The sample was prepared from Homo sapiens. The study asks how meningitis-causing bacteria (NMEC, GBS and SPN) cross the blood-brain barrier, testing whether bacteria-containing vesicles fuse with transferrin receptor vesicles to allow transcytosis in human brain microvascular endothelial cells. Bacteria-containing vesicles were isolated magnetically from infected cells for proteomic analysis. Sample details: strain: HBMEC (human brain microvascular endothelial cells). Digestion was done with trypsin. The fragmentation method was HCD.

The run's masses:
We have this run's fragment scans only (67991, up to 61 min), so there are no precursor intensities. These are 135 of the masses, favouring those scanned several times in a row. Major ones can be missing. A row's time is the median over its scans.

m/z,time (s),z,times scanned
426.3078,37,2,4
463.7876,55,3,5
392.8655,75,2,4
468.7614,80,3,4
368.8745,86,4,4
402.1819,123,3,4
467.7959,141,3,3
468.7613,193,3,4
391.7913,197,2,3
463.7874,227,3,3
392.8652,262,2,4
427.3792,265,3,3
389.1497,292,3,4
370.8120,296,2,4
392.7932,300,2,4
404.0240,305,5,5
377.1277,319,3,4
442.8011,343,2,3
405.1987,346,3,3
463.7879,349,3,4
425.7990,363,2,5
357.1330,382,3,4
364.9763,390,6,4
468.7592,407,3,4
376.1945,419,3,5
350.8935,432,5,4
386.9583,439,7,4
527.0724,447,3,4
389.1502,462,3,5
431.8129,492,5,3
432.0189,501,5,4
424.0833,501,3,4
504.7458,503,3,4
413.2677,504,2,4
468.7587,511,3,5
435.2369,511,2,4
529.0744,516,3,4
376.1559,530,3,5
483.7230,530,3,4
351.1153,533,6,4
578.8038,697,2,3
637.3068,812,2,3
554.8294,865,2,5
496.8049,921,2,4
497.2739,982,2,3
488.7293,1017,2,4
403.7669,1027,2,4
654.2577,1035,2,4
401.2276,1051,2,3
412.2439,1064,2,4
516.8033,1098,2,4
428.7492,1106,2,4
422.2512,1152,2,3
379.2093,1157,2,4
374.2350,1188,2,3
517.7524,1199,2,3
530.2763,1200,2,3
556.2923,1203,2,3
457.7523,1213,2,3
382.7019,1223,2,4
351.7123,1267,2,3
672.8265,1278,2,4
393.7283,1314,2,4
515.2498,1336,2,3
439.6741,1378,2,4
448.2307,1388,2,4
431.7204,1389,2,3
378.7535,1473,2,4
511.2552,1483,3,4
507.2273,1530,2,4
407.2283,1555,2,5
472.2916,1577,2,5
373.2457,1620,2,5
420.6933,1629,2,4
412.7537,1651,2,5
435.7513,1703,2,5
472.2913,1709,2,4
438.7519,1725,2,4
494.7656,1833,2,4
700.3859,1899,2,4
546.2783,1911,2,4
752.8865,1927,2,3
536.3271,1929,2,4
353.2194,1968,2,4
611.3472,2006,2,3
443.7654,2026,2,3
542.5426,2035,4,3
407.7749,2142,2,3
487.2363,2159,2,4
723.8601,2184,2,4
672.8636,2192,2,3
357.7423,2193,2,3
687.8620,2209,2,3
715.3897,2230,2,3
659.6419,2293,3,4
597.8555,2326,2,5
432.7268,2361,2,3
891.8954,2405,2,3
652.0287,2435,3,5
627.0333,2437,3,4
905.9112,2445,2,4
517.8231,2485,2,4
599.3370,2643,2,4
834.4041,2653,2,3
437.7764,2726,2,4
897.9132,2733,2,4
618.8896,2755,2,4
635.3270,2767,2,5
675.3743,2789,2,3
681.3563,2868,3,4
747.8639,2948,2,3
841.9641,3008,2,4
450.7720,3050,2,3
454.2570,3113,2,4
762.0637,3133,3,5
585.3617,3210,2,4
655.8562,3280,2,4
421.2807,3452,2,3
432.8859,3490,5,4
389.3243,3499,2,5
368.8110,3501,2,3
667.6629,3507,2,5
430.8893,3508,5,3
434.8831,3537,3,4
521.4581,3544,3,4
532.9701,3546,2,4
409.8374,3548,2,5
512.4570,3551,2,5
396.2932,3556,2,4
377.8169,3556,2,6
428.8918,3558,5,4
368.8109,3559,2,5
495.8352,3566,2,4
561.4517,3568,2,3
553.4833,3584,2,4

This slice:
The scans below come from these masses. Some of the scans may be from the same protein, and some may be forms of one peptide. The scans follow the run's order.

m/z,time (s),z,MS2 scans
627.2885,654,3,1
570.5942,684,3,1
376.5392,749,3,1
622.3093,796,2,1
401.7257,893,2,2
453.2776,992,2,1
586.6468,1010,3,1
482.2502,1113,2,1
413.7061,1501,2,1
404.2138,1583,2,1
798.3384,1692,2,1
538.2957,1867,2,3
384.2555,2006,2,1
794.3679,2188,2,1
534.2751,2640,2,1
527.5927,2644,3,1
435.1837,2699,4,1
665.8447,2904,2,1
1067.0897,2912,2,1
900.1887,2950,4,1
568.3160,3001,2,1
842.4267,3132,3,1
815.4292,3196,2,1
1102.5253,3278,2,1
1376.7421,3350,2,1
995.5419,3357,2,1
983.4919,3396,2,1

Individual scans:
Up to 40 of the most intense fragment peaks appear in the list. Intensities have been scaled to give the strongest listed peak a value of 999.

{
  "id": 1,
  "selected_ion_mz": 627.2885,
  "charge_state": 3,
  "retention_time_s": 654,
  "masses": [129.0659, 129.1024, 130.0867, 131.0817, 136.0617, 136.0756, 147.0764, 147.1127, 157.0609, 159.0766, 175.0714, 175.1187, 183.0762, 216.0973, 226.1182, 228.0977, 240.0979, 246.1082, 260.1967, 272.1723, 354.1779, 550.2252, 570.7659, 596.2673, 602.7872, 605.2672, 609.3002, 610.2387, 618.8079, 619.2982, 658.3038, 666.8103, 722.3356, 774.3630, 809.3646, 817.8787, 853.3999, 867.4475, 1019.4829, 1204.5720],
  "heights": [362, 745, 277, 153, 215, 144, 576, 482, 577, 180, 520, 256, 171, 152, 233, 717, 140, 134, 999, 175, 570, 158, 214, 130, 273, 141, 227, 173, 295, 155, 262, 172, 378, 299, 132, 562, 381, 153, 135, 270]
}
Sequences that fit:
1) SSASSQQGQEEKEEDLK: confident, 99%
Source protein: Translation initiation factor eIF2B subunit gamma (EIF2B3, Q9NR50)
Assigned peaks:
y_1 147.1127
y_2 260.1967
y_8 1019.4829
y_10 1204.5720
y_10^2+ 602.7872
y_13^2+ 774.3630
y_14^2+ 817.8787
y_15^2+ 853.3999
b_2 175.0714
b_3 246.1082
y_1-18 129.1024
y_1-17 130.0867
y_11-17^2+ 658.3038
y_12-17^2+ 722.3356
y_14-17^2+ 809.3646
b_2-18 157.0609
b_3-18 228.0977
a_2 147.0764
int. SA-28 131.0817
int. SA 159.0766
int. SQ 216.0973

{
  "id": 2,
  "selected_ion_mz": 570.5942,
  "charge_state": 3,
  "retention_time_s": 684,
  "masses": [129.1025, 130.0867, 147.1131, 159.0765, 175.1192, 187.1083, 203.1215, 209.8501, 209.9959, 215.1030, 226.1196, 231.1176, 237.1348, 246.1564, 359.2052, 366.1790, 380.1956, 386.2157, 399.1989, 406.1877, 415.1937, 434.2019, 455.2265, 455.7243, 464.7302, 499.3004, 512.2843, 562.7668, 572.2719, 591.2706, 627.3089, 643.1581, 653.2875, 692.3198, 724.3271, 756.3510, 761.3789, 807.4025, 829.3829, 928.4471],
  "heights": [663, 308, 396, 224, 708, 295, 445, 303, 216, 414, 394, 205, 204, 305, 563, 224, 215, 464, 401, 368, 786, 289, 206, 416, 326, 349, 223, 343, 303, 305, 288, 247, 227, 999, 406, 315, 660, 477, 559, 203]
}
Sequences that fit:
1) TGVHEEATEEDIHDK: confident, 99%
Source protein: RNA-binding protein 8A (RBM8A, Q9Y5S9)
Assigned peaks:
y_1 147.1131
y_3 399.1989
y_4 512.2843
y_5 627.3089
y_6 756.3510
b_2 159.0765
b_6 653.2875
b_7 724.3271
y_1-18 129.1025
y_1-17 130.0867
int. VHE 366.1790

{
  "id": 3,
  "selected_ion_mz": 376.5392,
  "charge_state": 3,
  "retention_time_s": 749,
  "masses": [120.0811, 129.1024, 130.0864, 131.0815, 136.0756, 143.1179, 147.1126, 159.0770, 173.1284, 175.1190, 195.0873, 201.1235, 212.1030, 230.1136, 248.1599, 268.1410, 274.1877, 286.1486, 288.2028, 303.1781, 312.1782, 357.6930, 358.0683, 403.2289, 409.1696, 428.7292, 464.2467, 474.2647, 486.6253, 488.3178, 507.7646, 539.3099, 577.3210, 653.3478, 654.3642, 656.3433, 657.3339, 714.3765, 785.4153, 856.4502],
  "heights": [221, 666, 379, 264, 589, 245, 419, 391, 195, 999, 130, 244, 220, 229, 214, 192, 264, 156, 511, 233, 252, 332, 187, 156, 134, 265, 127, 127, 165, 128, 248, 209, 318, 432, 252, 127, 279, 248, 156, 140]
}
Sequences that fit:
1) LTAGVPDTPTR: fairly confident, 90%
Source protein: Integrin beta-4 (ITGB4, P16144)
Assigned peaks:
y_1 175.1190
y_4 474.2647
y_7 785.4153
y_10^2+ 507.7646
y_5-18^2+ 286.1486

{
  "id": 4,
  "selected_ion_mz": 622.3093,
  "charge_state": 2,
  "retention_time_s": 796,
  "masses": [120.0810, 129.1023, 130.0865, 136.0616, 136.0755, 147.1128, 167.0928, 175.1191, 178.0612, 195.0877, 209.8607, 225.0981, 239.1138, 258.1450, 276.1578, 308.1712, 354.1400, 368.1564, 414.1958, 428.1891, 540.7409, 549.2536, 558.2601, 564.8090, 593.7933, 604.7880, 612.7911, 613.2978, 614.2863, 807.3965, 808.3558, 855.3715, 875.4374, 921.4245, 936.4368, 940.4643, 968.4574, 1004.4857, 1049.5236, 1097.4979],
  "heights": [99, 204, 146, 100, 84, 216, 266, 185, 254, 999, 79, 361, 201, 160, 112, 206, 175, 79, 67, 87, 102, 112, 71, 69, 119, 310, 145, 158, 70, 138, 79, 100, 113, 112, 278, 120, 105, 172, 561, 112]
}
Sequences that fit: unidentified

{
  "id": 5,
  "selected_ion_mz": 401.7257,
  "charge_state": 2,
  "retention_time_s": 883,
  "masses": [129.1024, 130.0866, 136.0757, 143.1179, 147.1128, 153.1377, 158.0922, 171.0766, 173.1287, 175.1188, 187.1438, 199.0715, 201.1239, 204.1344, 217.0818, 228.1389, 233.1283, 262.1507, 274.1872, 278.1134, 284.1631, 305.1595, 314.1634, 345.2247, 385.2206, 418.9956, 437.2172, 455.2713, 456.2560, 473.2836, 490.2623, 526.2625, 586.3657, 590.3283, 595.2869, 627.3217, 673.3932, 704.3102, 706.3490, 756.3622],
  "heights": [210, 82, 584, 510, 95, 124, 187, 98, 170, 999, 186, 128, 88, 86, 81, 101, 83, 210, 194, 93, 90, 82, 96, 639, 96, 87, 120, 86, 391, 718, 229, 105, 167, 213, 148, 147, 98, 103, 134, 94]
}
Sequences that fit:
1) ESIQAVR: confident, 99%
Source protein: Pre-mRNA-splicing factor ATP-dependent RNA helicase DHX16 (DHX16, O60231)
Assigned peaks:
y_1 175.1188
y_2 274.1872
y_3 345.2247
y_4 473.2836
y_5 586.3657
y_6 673.3932
b_2 217.0818
y_1-17 158.0922
y_4-18 455.2713
y_4-17 456.2560
b_2-18 199.0715
int. SI-28 173.1287
int. SI 201.1239

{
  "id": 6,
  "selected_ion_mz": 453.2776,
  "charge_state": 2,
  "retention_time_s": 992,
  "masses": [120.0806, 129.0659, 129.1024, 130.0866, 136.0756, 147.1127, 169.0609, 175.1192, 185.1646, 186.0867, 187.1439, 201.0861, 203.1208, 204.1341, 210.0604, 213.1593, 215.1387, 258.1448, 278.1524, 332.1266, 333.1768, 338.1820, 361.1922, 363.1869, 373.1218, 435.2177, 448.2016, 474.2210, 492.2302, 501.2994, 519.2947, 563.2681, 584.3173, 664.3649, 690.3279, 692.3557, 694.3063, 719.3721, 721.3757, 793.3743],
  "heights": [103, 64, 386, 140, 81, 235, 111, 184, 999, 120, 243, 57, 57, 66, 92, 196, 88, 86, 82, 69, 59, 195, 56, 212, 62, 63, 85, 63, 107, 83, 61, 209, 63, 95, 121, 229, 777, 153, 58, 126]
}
Sequences that fit:
1) KLYPTVGK: leaning, 80%
Source protein: Mitochondrial fission process protein 1 (MTFP1, Q9UDX5), if the peptide is right
Assigned peaks:
y_1 147.1127
y_2 204.1341
y_5 501.2994
y_6 664.3649
y_1-18 129.1024
y_1-17 130.0866
immonium Y 136.0756

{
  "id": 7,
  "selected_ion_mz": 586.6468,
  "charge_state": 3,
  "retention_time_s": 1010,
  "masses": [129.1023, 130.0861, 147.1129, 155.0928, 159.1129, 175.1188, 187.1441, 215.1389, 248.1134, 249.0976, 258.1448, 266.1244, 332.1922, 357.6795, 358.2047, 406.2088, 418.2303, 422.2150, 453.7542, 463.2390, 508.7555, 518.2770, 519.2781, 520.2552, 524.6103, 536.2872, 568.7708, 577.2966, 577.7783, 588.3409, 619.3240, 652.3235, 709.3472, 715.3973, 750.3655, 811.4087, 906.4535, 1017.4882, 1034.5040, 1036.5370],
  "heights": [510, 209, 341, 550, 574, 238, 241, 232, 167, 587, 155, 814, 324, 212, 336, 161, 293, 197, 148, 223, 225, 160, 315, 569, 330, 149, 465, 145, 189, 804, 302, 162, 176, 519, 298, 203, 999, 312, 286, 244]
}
Sequences that fit:
1) SVPSHTLPSHPVTPSSK: fairly confident, 90%
Source protein: Rho guanine nucleotide exchange factor 7 (ARHGEF7, Q14155)
Assigned peaks:
y_1 147.1129
y_4 418.2303
y_5 519.2781
y_7 715.3973
y_7^2+ 358.2047
y_10 1036.5370
y_15^3+ 524.6103
y_1-18 129.1023
y_1-17 130.0861
a_2 159.1129
int. PSHTL 536.2872
int. PSHPVT 619.3240

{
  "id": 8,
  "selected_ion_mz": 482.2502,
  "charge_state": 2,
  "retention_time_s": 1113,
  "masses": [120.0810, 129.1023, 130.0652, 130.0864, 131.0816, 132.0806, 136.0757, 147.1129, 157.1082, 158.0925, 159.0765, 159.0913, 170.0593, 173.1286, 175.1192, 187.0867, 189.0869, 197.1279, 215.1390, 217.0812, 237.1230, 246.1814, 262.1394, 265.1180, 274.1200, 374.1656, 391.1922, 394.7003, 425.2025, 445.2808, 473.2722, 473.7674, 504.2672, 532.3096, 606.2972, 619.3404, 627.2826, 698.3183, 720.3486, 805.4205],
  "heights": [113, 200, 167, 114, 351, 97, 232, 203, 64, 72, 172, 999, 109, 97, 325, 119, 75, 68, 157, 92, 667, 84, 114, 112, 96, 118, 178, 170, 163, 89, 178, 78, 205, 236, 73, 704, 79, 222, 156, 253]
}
Sequences that fit:
1) SAWSSAQVK: confident, 99%
Source protein: Neutral cholesterol ester hydrolase 1 (NCEH1, Q6PIU2)
Assigned peaks:
y_1 147.1129
y_2 246.1814
y_4 445.2808
y_5 532.3096
y_6 619.3404
y_7 805.4205
b_2 159.0765
y_1-18 129.1023
y_1-17 130.0864
y_7-17^2+ 394.7003
a_2 131.0816
int. WS 274.1200
int. SSAQ 374.1656
immonium W 159.0913

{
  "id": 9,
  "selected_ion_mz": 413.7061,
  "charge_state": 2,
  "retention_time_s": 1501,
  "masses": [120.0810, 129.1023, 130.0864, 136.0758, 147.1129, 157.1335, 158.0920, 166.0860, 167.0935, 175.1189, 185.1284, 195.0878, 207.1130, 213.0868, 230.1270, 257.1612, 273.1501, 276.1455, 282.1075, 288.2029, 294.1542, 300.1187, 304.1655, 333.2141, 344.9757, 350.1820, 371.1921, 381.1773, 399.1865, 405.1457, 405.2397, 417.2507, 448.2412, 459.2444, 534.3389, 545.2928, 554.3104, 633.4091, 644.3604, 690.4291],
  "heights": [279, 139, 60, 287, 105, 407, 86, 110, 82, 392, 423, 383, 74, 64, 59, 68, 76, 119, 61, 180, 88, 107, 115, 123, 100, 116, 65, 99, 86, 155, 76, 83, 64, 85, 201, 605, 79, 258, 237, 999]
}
Sequences that fit: unidentified

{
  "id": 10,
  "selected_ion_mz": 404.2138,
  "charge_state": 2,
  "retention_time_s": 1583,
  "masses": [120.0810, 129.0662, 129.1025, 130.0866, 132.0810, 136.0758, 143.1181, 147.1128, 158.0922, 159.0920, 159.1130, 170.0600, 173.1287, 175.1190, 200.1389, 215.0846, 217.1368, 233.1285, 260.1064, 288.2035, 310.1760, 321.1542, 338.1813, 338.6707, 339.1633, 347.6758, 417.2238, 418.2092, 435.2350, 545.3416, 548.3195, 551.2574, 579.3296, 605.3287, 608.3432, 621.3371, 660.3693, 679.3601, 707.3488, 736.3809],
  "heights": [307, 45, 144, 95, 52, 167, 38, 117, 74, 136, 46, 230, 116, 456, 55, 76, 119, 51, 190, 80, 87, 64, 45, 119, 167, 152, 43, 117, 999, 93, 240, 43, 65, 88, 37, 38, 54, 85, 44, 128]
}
Sequences that fit:
1) AGMIPYR: confident, 99%
Source protein: Nuclear pore complex protein Nup93 (NUP93, Q8N1F7)
Assigned peaks:
y_1 175.1190
y_2 338.1813
y_3 435.2350
y_4 548.3195
y_5 679.3601
y_6 736.3809
b_2 129.0662
b_3 260.1064
y_1-17 158.0922
y_2-17 321.1542
y_3-18 417.2238
y_3-17 418.2092
immonium Y 136.0758

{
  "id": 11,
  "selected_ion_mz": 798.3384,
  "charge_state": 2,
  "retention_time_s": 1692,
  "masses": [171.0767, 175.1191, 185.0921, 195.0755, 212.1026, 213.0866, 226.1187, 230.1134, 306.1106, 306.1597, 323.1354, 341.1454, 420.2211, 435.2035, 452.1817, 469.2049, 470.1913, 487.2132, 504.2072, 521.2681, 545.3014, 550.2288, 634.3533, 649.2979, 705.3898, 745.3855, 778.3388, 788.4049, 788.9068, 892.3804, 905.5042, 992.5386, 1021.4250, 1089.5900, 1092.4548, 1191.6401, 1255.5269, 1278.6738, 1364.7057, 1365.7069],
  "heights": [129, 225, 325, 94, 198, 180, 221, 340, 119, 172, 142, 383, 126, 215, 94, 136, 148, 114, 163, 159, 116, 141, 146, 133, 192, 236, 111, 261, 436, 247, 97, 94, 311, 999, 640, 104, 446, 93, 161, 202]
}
Sequences that fit:
1) DPQYAENEVDEMR: confident, 99%
Source protein: Cytoplasmic dynein 2 light intermediate chain 1 (DYNC2LI1, Q8TCX1)
Assigned peaks:
y_1 175.1191
y_2 306.1597
y_3 435.2035
y_4 550.2288
y_5 649.2979
y_6 778.3388
y_7 892.3804
y_8 1021.4250
y_9 1092.4548
y_10 1255.5269
b_2 213.0866
b_3 341.1454
b_4 504.2072
b_2-18 195.0755
b_3-18 323.1354
a_2 185.0921
int. PQ 226.1187
Likely co-fragmented peptide: QTSSTPSSLALTSASR, 2+, precursor 797.42. Ions: b_2 230.1134, y_4 420.2211, y_5 521.2681, y_6 634.3533, y_7 705.3898, y_9 905.5042, y_10 992.5386, y_11 1089.5900, y_14 1364.7057

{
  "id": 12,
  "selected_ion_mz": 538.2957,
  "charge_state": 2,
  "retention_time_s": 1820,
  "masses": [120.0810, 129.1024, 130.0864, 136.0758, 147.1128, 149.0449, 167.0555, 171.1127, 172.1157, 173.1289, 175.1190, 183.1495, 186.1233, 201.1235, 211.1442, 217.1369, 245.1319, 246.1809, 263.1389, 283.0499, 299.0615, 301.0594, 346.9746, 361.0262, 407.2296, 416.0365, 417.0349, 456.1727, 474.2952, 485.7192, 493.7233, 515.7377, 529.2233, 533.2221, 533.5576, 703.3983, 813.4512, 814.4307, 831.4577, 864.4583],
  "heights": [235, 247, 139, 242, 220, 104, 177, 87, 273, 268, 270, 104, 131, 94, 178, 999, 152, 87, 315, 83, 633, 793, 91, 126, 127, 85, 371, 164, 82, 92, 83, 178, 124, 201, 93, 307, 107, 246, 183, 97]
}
Sequences that fit:
1) MLQTQDLVK: confident, 99%
Source protein: Delta(3,5)-Delta(2,4)-dienoyl-CoA isomerase, mitochondrial (ECH1, Q13011)
Assigned peaks:
y_1 147.1128
y_2 246.1809
y_4 474.2952
y_6 703.3983
y_7 831.4577
b_2 245.1319
y_1-18 129.1024
y_1-17 130.0864
y_7-18 813.4512
y_7-17 814.4307
y_7-18^2+ 407.2296
a_2 217.1369

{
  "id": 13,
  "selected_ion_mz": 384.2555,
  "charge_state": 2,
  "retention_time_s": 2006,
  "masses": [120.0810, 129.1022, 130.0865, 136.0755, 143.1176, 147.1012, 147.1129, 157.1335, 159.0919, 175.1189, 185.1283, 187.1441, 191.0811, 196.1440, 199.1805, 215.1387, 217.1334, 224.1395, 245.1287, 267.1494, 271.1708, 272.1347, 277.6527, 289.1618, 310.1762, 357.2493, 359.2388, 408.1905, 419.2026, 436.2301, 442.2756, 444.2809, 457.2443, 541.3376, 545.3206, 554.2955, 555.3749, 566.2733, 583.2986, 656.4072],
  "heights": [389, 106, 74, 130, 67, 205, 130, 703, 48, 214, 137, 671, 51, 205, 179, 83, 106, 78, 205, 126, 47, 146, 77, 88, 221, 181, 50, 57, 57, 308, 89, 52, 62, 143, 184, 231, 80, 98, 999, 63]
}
Sequences that fit:
1) LLPSPLK: fairly confident, 90%
Source protein: Integrator complex subunit 9 (INTS9, Q9NV88)
Assigned peaks:
y_1 147.1129
y_3 357.2493
y_4 444.2809
y_5 541.3376
y_5^2+ 271.1708
y_1-18 129.1022
y_1-17 130.0865
a_2 199.1805

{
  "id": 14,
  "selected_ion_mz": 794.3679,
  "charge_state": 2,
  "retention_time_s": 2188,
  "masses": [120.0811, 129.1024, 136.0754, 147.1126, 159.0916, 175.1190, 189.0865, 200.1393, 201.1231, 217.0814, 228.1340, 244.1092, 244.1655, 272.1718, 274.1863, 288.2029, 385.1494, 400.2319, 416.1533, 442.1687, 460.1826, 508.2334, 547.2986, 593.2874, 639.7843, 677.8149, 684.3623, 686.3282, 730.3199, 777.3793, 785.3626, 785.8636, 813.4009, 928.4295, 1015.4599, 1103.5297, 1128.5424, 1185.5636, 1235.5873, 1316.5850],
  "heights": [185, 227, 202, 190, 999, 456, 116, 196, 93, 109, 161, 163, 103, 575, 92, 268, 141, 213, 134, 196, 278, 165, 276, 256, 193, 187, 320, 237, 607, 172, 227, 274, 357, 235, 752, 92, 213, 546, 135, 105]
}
Sequences that fit:
1) DTWGLSDEHFQPR: confident, 99%
Source protein: Cartilage-associated protein (CRTAP, O75718)
Assigned peaks:
y_1 175.1190
y_2 272.1718
y_3 400.2319
y_4 547.2986
y_5 684.3623
y_6 813.4009
y_7 928.4295
y_8 1015.4599
y_8^2+ 508.2334
y_9 1128.5424
y_10 1185.5636
y_10^2+ 593.2874
y_11^2+ 686.3282
b_2 217.0814
b_4 460.1826
y_11-17^2+ 677.8149
b_3-18 385.1494
b_4-18 442.1687
a_2 189.0865
precursor-18^2+ 785.3626
int. LS 201.1231
int. WG 244.1092
immonium F 120.0811
immonium W 159.0916
precursor-18^2+ M+1 785.8636

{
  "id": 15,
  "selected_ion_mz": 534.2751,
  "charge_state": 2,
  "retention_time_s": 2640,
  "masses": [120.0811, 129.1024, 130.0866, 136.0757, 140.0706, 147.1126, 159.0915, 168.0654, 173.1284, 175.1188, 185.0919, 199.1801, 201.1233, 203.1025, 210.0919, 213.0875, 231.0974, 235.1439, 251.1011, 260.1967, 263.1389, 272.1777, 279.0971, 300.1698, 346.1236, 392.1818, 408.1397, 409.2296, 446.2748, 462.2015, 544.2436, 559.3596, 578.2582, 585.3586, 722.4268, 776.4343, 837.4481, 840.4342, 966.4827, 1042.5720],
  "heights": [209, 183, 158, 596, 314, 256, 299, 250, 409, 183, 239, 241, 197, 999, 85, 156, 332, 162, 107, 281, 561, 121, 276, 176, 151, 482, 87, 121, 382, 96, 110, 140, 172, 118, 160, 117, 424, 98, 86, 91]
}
Sequences that fit:
1) TEDYLWLK: confident, 99%
Source protein: Nuclear pore complex protein Nup93 (NUP93, Q8N1F7)
Assigned peaks:
y_1 147.1126
y_2 260.1967
y_3 446.2748
y_4 559.3596
y_5 722.4268
y_6 837.4481
y_7 966.4827
b_2 231.0974
b_3 346.1236
y_1-18 129.1024
y_1-17 130.0866
b_2-18 213.0875
a_2 203.1025
int. DY-28 251.1011
int. LW-28 272.1777
int. DY 279.0971
int. LW 300.1698
int. DYL 392.1818
int. EDY 408.1397
int. DYLW 578.2582
immonium Y 136.0757
immonium W 159.0915

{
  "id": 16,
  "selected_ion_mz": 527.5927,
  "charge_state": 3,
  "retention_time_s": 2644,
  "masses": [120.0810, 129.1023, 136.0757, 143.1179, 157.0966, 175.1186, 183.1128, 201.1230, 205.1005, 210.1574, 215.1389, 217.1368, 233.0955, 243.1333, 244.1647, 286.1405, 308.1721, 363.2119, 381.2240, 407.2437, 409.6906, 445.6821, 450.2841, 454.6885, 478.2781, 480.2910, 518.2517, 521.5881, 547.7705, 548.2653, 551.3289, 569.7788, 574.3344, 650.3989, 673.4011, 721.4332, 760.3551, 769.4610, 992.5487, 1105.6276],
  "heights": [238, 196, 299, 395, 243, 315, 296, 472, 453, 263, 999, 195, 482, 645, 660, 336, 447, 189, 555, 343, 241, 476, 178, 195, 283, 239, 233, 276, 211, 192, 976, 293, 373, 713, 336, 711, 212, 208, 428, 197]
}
Sequences that fit:
1) EVDVGLAADVGTLQR + a calcium ion in place of two protons (+37.947 Da) (site open): tentative, 40%
Source protein: Delta(3,5)-Delta(2,4)-dienoyl-CoA isomerase, mitochondrial (ECH1, Q13011), if the peptide is right
Assigned peaks:
y_1 175.1186
y_5 574.3344
y_6 673.4011
y_11^2+ 569.7788
a_2 201.1230
precursor-18^3+ 521.5881

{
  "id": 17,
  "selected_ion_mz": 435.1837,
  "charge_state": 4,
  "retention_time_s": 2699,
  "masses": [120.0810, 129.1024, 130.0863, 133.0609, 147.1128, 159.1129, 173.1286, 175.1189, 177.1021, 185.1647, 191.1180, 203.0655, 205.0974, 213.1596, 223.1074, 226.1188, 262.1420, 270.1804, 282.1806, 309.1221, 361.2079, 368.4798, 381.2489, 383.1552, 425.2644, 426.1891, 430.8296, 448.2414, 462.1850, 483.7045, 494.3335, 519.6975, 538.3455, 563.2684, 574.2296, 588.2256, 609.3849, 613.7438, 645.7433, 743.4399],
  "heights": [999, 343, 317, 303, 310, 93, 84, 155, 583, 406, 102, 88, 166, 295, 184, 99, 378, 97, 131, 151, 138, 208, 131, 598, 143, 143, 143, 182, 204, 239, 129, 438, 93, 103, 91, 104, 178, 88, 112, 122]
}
Sequences that fit:
1) GFAFVTFDDHDSVDK + a calcium ion in place of two protons (+37.947 Da) (site open): tentative, 40%
Source protein: Heterogeneous nuclear ribonucleoprotein A1 (HNRNPA1, P09651) (or a close relative), if the peptide is right
Assigned peaks:
y_1 147.1128
y_2 262.1420
y_3 361.2079
y_4 448.2414
y_5 563.2684
b_2 205.0974
b_10^2+ 588.2256
b_11^2+ 645.7433
y_1-18 129.1024
y_1-17 130.0863
a_2 177.1021
immonium F 120.0810

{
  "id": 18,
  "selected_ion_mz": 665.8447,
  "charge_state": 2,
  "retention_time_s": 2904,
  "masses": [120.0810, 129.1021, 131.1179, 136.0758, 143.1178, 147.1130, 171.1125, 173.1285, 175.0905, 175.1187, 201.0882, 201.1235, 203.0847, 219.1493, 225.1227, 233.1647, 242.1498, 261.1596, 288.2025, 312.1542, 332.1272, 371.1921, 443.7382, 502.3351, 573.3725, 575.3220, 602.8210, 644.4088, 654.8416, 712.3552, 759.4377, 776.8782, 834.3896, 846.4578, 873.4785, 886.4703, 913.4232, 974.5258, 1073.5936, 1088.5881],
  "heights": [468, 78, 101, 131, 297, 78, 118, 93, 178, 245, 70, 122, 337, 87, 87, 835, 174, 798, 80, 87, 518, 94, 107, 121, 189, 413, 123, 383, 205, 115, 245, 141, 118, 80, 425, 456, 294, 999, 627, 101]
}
Sequences that fit:
1) MAELPVDPMLSK: fairly confident, 90%
Source protein: Pre-mRNA-splicing factor ATP-dependent RNA helicase DHX16 (DHX16, O60231)
Assigned peaks:
y_1 147.1130
y_5 575.3220
y_8 886.4703
y_8^2+ 443.7382
b_2 203.0847
b_3 332.1272
y_1-18 129.1021
a_2 175.0905
int. PVD 312.1542

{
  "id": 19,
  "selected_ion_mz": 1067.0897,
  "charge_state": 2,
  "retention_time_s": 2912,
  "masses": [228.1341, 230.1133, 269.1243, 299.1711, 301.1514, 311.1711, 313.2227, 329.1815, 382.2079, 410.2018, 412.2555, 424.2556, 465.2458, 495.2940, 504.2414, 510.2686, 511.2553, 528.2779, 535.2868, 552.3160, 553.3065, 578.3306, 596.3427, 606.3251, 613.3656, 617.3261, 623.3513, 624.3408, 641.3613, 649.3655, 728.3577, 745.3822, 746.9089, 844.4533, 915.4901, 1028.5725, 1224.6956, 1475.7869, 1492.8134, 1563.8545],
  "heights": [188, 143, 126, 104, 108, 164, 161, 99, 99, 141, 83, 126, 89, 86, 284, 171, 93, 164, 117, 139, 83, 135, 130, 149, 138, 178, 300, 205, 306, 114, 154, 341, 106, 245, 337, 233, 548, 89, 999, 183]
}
Sequences that fit:
1) LGGLTQAPGNPVLAVQINQDK: confident, 98%
Source protein: Splicing factor U2AF 65 kDa subunit (U2AF2, P26368)
Assigned peaks:
y_4 504.2414
y_5 617.3261
y_6 745.3822
y_7 844.4533
y_8 915.4901
y_9 1028.5725
y_11 1224.6956
y_14 1492.8134
y_14^2+ 746.9089
y_15 1563.8545
b_3 228.1341
b_7 641.3613
y_6-17 728.3577
y_14-17 1475.7869
b_5-18 424.2556
b_6-18 552.3160
b_7-18 623.3513
b_7-17 624.3408
a_7 613.3656
int. TQ 230.1133
int. PGN 269.1243
int. AVQ 299.1711
int. TQA 301.1514
int. NPV 311.1711
int. GGLT 329.1815
int. LAVQ 412.2555
int. PGNPV 465.2458
int. PGNPVL 578.3306

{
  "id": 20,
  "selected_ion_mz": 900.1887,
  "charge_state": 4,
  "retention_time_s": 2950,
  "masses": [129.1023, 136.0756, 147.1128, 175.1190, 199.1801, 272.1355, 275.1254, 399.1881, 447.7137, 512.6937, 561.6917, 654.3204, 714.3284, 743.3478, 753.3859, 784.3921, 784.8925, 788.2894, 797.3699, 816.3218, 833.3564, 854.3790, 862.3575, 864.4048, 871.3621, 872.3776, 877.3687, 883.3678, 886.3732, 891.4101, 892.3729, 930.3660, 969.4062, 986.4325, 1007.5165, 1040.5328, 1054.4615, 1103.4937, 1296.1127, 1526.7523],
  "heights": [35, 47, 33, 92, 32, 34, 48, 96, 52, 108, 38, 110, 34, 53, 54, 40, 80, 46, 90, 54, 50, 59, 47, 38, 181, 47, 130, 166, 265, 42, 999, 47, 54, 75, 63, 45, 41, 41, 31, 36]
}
Sequences that fit:
1) RPHDYQPLPGMSENPSVYVPGVVSTVVPDSAHK plus a potassium ion in place of a proton (+37.956 Da), site not determined: tentative, 40%
Source protein: Splicing factor U2AF 65 kDa subunit (U2AF2, P26368), if the peptide is right
Assigned peaks:
y_1 147.1128
y_6 654.3204
y_7 753.3859
y_10 1040.5328
y_25^2+ 1296.1127
y_25^3+ 864.4048
b_6 797.3699
b_6^2+ 399.1881
b_7^2+ 447.7137
b_19^2+ 1103.4937
y_1-18 129.1023
immonium Y 136.0756

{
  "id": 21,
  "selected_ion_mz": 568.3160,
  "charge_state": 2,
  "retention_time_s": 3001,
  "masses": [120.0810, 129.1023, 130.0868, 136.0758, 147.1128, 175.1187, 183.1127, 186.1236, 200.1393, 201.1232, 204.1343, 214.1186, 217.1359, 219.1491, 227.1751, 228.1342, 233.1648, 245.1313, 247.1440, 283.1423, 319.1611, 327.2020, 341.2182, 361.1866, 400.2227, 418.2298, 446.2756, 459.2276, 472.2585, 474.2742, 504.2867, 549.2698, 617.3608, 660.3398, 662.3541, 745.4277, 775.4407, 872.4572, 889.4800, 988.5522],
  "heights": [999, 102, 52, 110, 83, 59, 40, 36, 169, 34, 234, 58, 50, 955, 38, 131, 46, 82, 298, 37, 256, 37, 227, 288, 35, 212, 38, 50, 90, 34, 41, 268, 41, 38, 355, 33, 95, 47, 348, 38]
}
Sequences that fit:
1) FVNLGIEPPK + a sodium ion in place of a proton (+21.982 Da) (site open): fairly confident, 90%
Source protein: 26S proteasome regulatory subunit 7 (PSMC2, P35998)
Assigned peaks:
y_1 147.1128
y_3 341.2182
y_6 662.3541
y_7 775.4407
y_8 889.4800
y_9 988.5522
b_2 247.1440
b_3 361.1866
b_4 474.2742
y_1-18 129.1023
y_1-17 130.0868
y_8-17 872.4572
a_2 219.1491
a_4 446.2756
int. VN-28 186.1236
int. NL-28 200.1393
int. VN 214.1186
int. NL 228.1342
int. VNL 327.2020
immonium F 120.0810

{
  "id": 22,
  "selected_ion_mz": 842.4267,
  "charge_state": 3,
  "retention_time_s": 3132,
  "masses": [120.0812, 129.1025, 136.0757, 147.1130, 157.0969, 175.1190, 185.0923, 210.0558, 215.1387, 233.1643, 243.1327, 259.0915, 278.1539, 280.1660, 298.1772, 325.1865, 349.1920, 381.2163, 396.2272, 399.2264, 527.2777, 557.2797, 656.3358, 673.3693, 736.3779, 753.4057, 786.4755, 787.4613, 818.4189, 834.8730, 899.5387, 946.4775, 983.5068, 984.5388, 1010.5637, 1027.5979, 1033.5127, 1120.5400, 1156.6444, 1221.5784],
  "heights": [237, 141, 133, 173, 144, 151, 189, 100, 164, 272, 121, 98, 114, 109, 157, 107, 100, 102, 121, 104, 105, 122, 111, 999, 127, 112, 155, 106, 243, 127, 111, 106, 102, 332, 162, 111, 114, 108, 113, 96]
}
Sequences that fit:
1) QLLHNFPPDQLTSSGAPFWSGPK as its M+1 isotope: fairly confident, 90%
Source protein: Ubiquitin-like modifier-activating enzyme 1 (UBA1, P22314)
Assigned peaks:
y_1 147.1130
y_7 818.4189
y_9 946.4775
y_10 1033.5127
y_11 1120.5400
y_12 1221.5784
b_6 753.4057
y_1-18 129.1025
y_5-17 557.2797
b_6-17 736.3779
immonium F 120.0812

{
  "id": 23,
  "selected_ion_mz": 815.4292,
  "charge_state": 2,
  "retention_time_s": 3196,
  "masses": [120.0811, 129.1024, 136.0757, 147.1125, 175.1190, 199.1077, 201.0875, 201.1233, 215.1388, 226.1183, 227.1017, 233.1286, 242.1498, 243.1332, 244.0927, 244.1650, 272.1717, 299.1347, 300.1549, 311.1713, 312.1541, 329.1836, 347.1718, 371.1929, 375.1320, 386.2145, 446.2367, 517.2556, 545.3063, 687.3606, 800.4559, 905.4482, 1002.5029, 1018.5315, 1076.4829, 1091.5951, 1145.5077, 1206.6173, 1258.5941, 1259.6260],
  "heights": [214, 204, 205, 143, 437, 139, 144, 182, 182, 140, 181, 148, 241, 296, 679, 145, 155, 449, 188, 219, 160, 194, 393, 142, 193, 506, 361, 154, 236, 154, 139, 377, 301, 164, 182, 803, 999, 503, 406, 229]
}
Sequences that fit:
1) ADIAGSISDLGLMPGGR: fairly confident, 90%
Source protein: Cytoplasmic dynein 2 intermediate chain 1 (DYNC2I1, Q8WVS4)
Assigned peaks:
y_1 175.1190
y_4 386.2145
y_5 517.2556
y_7 687.3606
y_10 1002.5029
b_3 300.1549
b_4 371.1929

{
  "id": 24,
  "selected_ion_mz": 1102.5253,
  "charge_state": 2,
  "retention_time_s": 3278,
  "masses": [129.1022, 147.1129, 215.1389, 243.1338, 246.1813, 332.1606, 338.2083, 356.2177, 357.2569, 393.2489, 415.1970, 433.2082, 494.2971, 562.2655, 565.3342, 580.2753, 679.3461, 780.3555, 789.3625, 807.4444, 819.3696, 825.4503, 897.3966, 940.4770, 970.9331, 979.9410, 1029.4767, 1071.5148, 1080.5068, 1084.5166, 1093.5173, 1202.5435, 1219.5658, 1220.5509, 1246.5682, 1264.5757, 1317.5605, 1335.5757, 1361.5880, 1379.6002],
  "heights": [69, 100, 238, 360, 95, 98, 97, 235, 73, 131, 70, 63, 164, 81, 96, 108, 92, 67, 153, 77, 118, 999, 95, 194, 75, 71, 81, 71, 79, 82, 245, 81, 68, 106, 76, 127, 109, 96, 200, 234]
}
Sequences that fit:
1) EILVGDVGQTVDDPYATFVK, carrying a calcium ion in place of two protons (+37.947 Da) at an undetermined site: tentative, 40%
Source protein: Cofilin-1 (CFL1, P23528), if the peptide is right
Assigned peaks:
y_1 147.1129
y_2 246.1813
y_3 393.2489
y_4 494.2971
y_5 565.3342
y_7 825.4503
y_8 940.4770
b_2 243.1338
b_3 356.2177
b_12 1264.5757
b_13 1379.6002
y_1-18 129.1022
y_7-18 807.4444
b_3-18 338.2083
b_12-18 1246.5682
b_13-18 1361.5880
a_2 215.1389
precursor-18^2+ 1093.5173
int. PYA 332.1606
int. PYAT 433.2082
int. PYATF 580.2753
int. PYATFV 679.3461

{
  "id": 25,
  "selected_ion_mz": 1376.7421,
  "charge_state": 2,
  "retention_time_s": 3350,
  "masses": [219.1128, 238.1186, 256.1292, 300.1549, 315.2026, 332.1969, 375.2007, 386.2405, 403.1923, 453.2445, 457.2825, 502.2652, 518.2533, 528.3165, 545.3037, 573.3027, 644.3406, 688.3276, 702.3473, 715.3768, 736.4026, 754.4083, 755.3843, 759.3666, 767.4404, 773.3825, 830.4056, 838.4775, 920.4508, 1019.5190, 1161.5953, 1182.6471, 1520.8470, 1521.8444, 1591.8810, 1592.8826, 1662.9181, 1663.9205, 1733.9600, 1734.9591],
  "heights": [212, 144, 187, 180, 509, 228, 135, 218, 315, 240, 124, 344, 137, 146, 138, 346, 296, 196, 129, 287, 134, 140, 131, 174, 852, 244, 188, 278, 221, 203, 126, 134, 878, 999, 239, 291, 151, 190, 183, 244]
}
Sequences that fit:
1) AFLADPSAFVAAAPVAAATTAAPAAAAAPAK: confident, 99%
Source protein: Large ribosomal subunit protein uL10 (RPLP0, P05388)
Assigned peaks:
y_3 315.2026
y_4 386.2405
y_6 528.3165
y_9 767.4404
y_10 838.4775
y_14 1182.6471
y_18 1520.8470
y_19 1591.8810
y_20 1662.9181
y_21 1733.9600
b_2 219.1128
b_3 332.1969
b_7 702.3473
b_8 773.3825
b_9 920.4508
b_10 1019.5190
b_12 1161.5953
int. PSA-18 238.1186
int. PSA 256.1292
int. LAD 300.1549
int. PAAAAA 453.2445
int. PSAFV 502.2652
int. PSAFVA 573.3027
y_18 M+1 1521.8444
y_19 M+1 1592.8826
y_20 M+1 1663.9205
y_21 M+1 1734.9591

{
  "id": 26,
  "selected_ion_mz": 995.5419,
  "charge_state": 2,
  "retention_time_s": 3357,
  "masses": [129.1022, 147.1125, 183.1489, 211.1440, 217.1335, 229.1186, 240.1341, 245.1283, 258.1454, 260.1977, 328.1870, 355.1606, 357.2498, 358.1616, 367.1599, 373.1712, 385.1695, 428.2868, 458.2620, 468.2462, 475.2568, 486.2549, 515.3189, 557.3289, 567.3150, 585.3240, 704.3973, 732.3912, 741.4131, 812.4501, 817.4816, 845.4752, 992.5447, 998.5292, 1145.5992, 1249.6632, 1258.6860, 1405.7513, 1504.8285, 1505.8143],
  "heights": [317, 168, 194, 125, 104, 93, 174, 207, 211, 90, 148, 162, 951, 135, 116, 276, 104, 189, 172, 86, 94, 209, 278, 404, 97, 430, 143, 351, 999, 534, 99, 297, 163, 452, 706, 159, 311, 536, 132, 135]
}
Sequences that fit:
1) KEDLVFIFWAPESAPLK: confident, 99%
Source protein: Cofilin-1 (CFL1, P23528) (or a close relative)
Assigned peaks:
y_1 147.1125
y_2 260.1977
y_3 357.2498
y_4 428.2868
y_5 515.3189
y_7 741.4131
y_8 812.4501
y_9 998.5292
y_10 1145.5992
y_11 1258.6860
y_12 1405.7513
y_13 1504.8285
b_2 258.1454
b_3 373.1712
b_4 486.2549
b_5 585.3240
b_6 732.3912
b_7 845.4752
b_8 992.5447
b_10 1249.6632
y_1-18 129.1022
b_2-18 240.1341
b_3-18 355.1606
b_4-18 468.2462
b_5-18 567.3150
a_4 458.2620
a_5 557.3289
a_6 704.3973
a_7 817.4816
int. PL-28 183.1489
int. PL 211.1440
int. DL 229.1186
int. DLV 328.1870
int. EDL 358.1616
int. APES 385.1695
int. DLVF 475.2568

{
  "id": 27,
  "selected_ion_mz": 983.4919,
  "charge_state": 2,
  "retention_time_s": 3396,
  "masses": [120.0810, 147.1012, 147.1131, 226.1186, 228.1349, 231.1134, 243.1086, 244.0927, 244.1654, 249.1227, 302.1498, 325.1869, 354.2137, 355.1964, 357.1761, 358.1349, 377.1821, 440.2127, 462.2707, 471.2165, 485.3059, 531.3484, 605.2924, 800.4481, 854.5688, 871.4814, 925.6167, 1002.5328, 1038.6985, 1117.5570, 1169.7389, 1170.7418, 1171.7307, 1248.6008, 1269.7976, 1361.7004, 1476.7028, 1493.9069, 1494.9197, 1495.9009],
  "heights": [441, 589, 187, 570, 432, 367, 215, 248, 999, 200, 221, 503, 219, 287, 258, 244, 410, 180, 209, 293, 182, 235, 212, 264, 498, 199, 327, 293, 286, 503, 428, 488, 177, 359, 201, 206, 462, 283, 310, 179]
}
Sequences that fit:
1) FTAGIDLMDMASDILQPK: confident, 99%
Source protein: Delta(3,5)-Delta(2,4)-dienoyl-CoA isomerase, mitochondrial (ECH1, Q13011)
Assigned peaks:
y_1 147.1131
y_2 244.1654
y_4 485.3059
y_7 800.4481
y_8 871.4814
y_9 1002.5328
y_10 1117.5570
y_11 1248.6008
y_12 1361.7004
y_13 1476.7028
b_2 249.1227
b_4 377.1821
b_6 605.2924
y_3-18 354.2137
y_3-17 355.1964
b_2-18 231.1134
b_3-18 302.1498
int. QP 226.1186
int. AGID 357.1761
immonium F 120.0810

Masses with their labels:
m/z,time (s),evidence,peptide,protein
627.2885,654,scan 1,SSASSQQGQEEKEEDLK,EIF2B3
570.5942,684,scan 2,TGVHEEATEEDIHDK,RBM8A
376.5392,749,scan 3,LTAGVPDTPTR,ITGB4
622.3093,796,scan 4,unknown,-
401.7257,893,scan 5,ESIQAVR,DHX16
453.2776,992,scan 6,KLYPTVGK (uncertain),"MTFP1, if the peptide is right"
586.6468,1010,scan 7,SVPSHTLPSHPVTPSSK,ARHGEF7
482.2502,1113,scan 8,SAWSSAQVK,NCEH1
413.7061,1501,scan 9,unknown,-
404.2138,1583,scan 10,AGMIPYR,NUP93
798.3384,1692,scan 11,DPQYAENEVDEMR,DYNC2LI1
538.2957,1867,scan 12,MLQTQDLVK,ECH1
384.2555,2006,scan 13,LLPSPLK,INTS9
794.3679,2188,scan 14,DTWGLSDEHFQPR,CRTAP
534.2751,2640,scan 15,TEDYLWLK,NUP93
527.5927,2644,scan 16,"EVDVGLAADVGTLQR and a calcium ion in place of two protons (+37.947 Da), position not fixed by the fragments (only a guess)","ECH1, if the peptide is right"
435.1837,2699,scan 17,"GFAFVTFDDHDSVDK, carrying a calcium ion in place of two protons (+37.947 Da) at an undetermined site (only a guess)","HNRNPA1 (or a close relative), if the peptide is right"
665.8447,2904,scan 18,MAELPVDPMLSK,DHX16
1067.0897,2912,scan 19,LGGLTQAPGNPVLAVQINQDK,U2AF2
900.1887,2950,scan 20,"RPHDYQPLPGMSENPSVYVPGVVSTVVPDSAHK plus a potassium ion in place of a proton (+37.956 Da), site not determined (only a guess)","U2AF2, if the peptide is right"
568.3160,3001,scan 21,"FVNLGIEPPK plus a sodium ion in place of a proton (+21.982 Da), site not determined",PSMC2
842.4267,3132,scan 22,QLLHNFPPDQLTSSGAPFWSGPK as its M+1 isotope,UBA1
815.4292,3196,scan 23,ADIAGSISDLGLMPGGR,DYNC2I1
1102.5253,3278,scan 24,EILVGDVGQTVDDPYATFVK with a calcium ion in place of two protons (+37.947 Da); the site is not settled (only a guess),"CFL1, if the peptide is right"
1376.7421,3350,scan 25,AFLADPSAFVAAAPVAAATTAAPAAAAAPAK,RPLP0
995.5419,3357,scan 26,KEDLVFIFWAPESAPLK,CFL1 (or a close relative)
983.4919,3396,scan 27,FTAGIDLMDMASDILQPK,ECH1

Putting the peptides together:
- Scans 5 and 18: 2 peptides of Pre-mRNA-splicing factor ATP-dependent RNA helicase DHX16 (DHX16, O60231). These scans cover residues 390-396 and 815-826 of its 1041 residues.
- Scans 10 and 15: 2 peptides of Nuclear pore complex protein Nup93 (NUP93, Q8N1F7). These scans cover residues 410-417 and 796-802 of its 819 residues.
- Scans 12 and 27: 2 peptides of Delta(3,5)-Delta(2,4)-dienoyl-CoA isomerase, mitochondrial (ECH1, Q13011). These scans cover residues 114-131 and 301-309 of its 328 residues. Scan 16 may belong here too.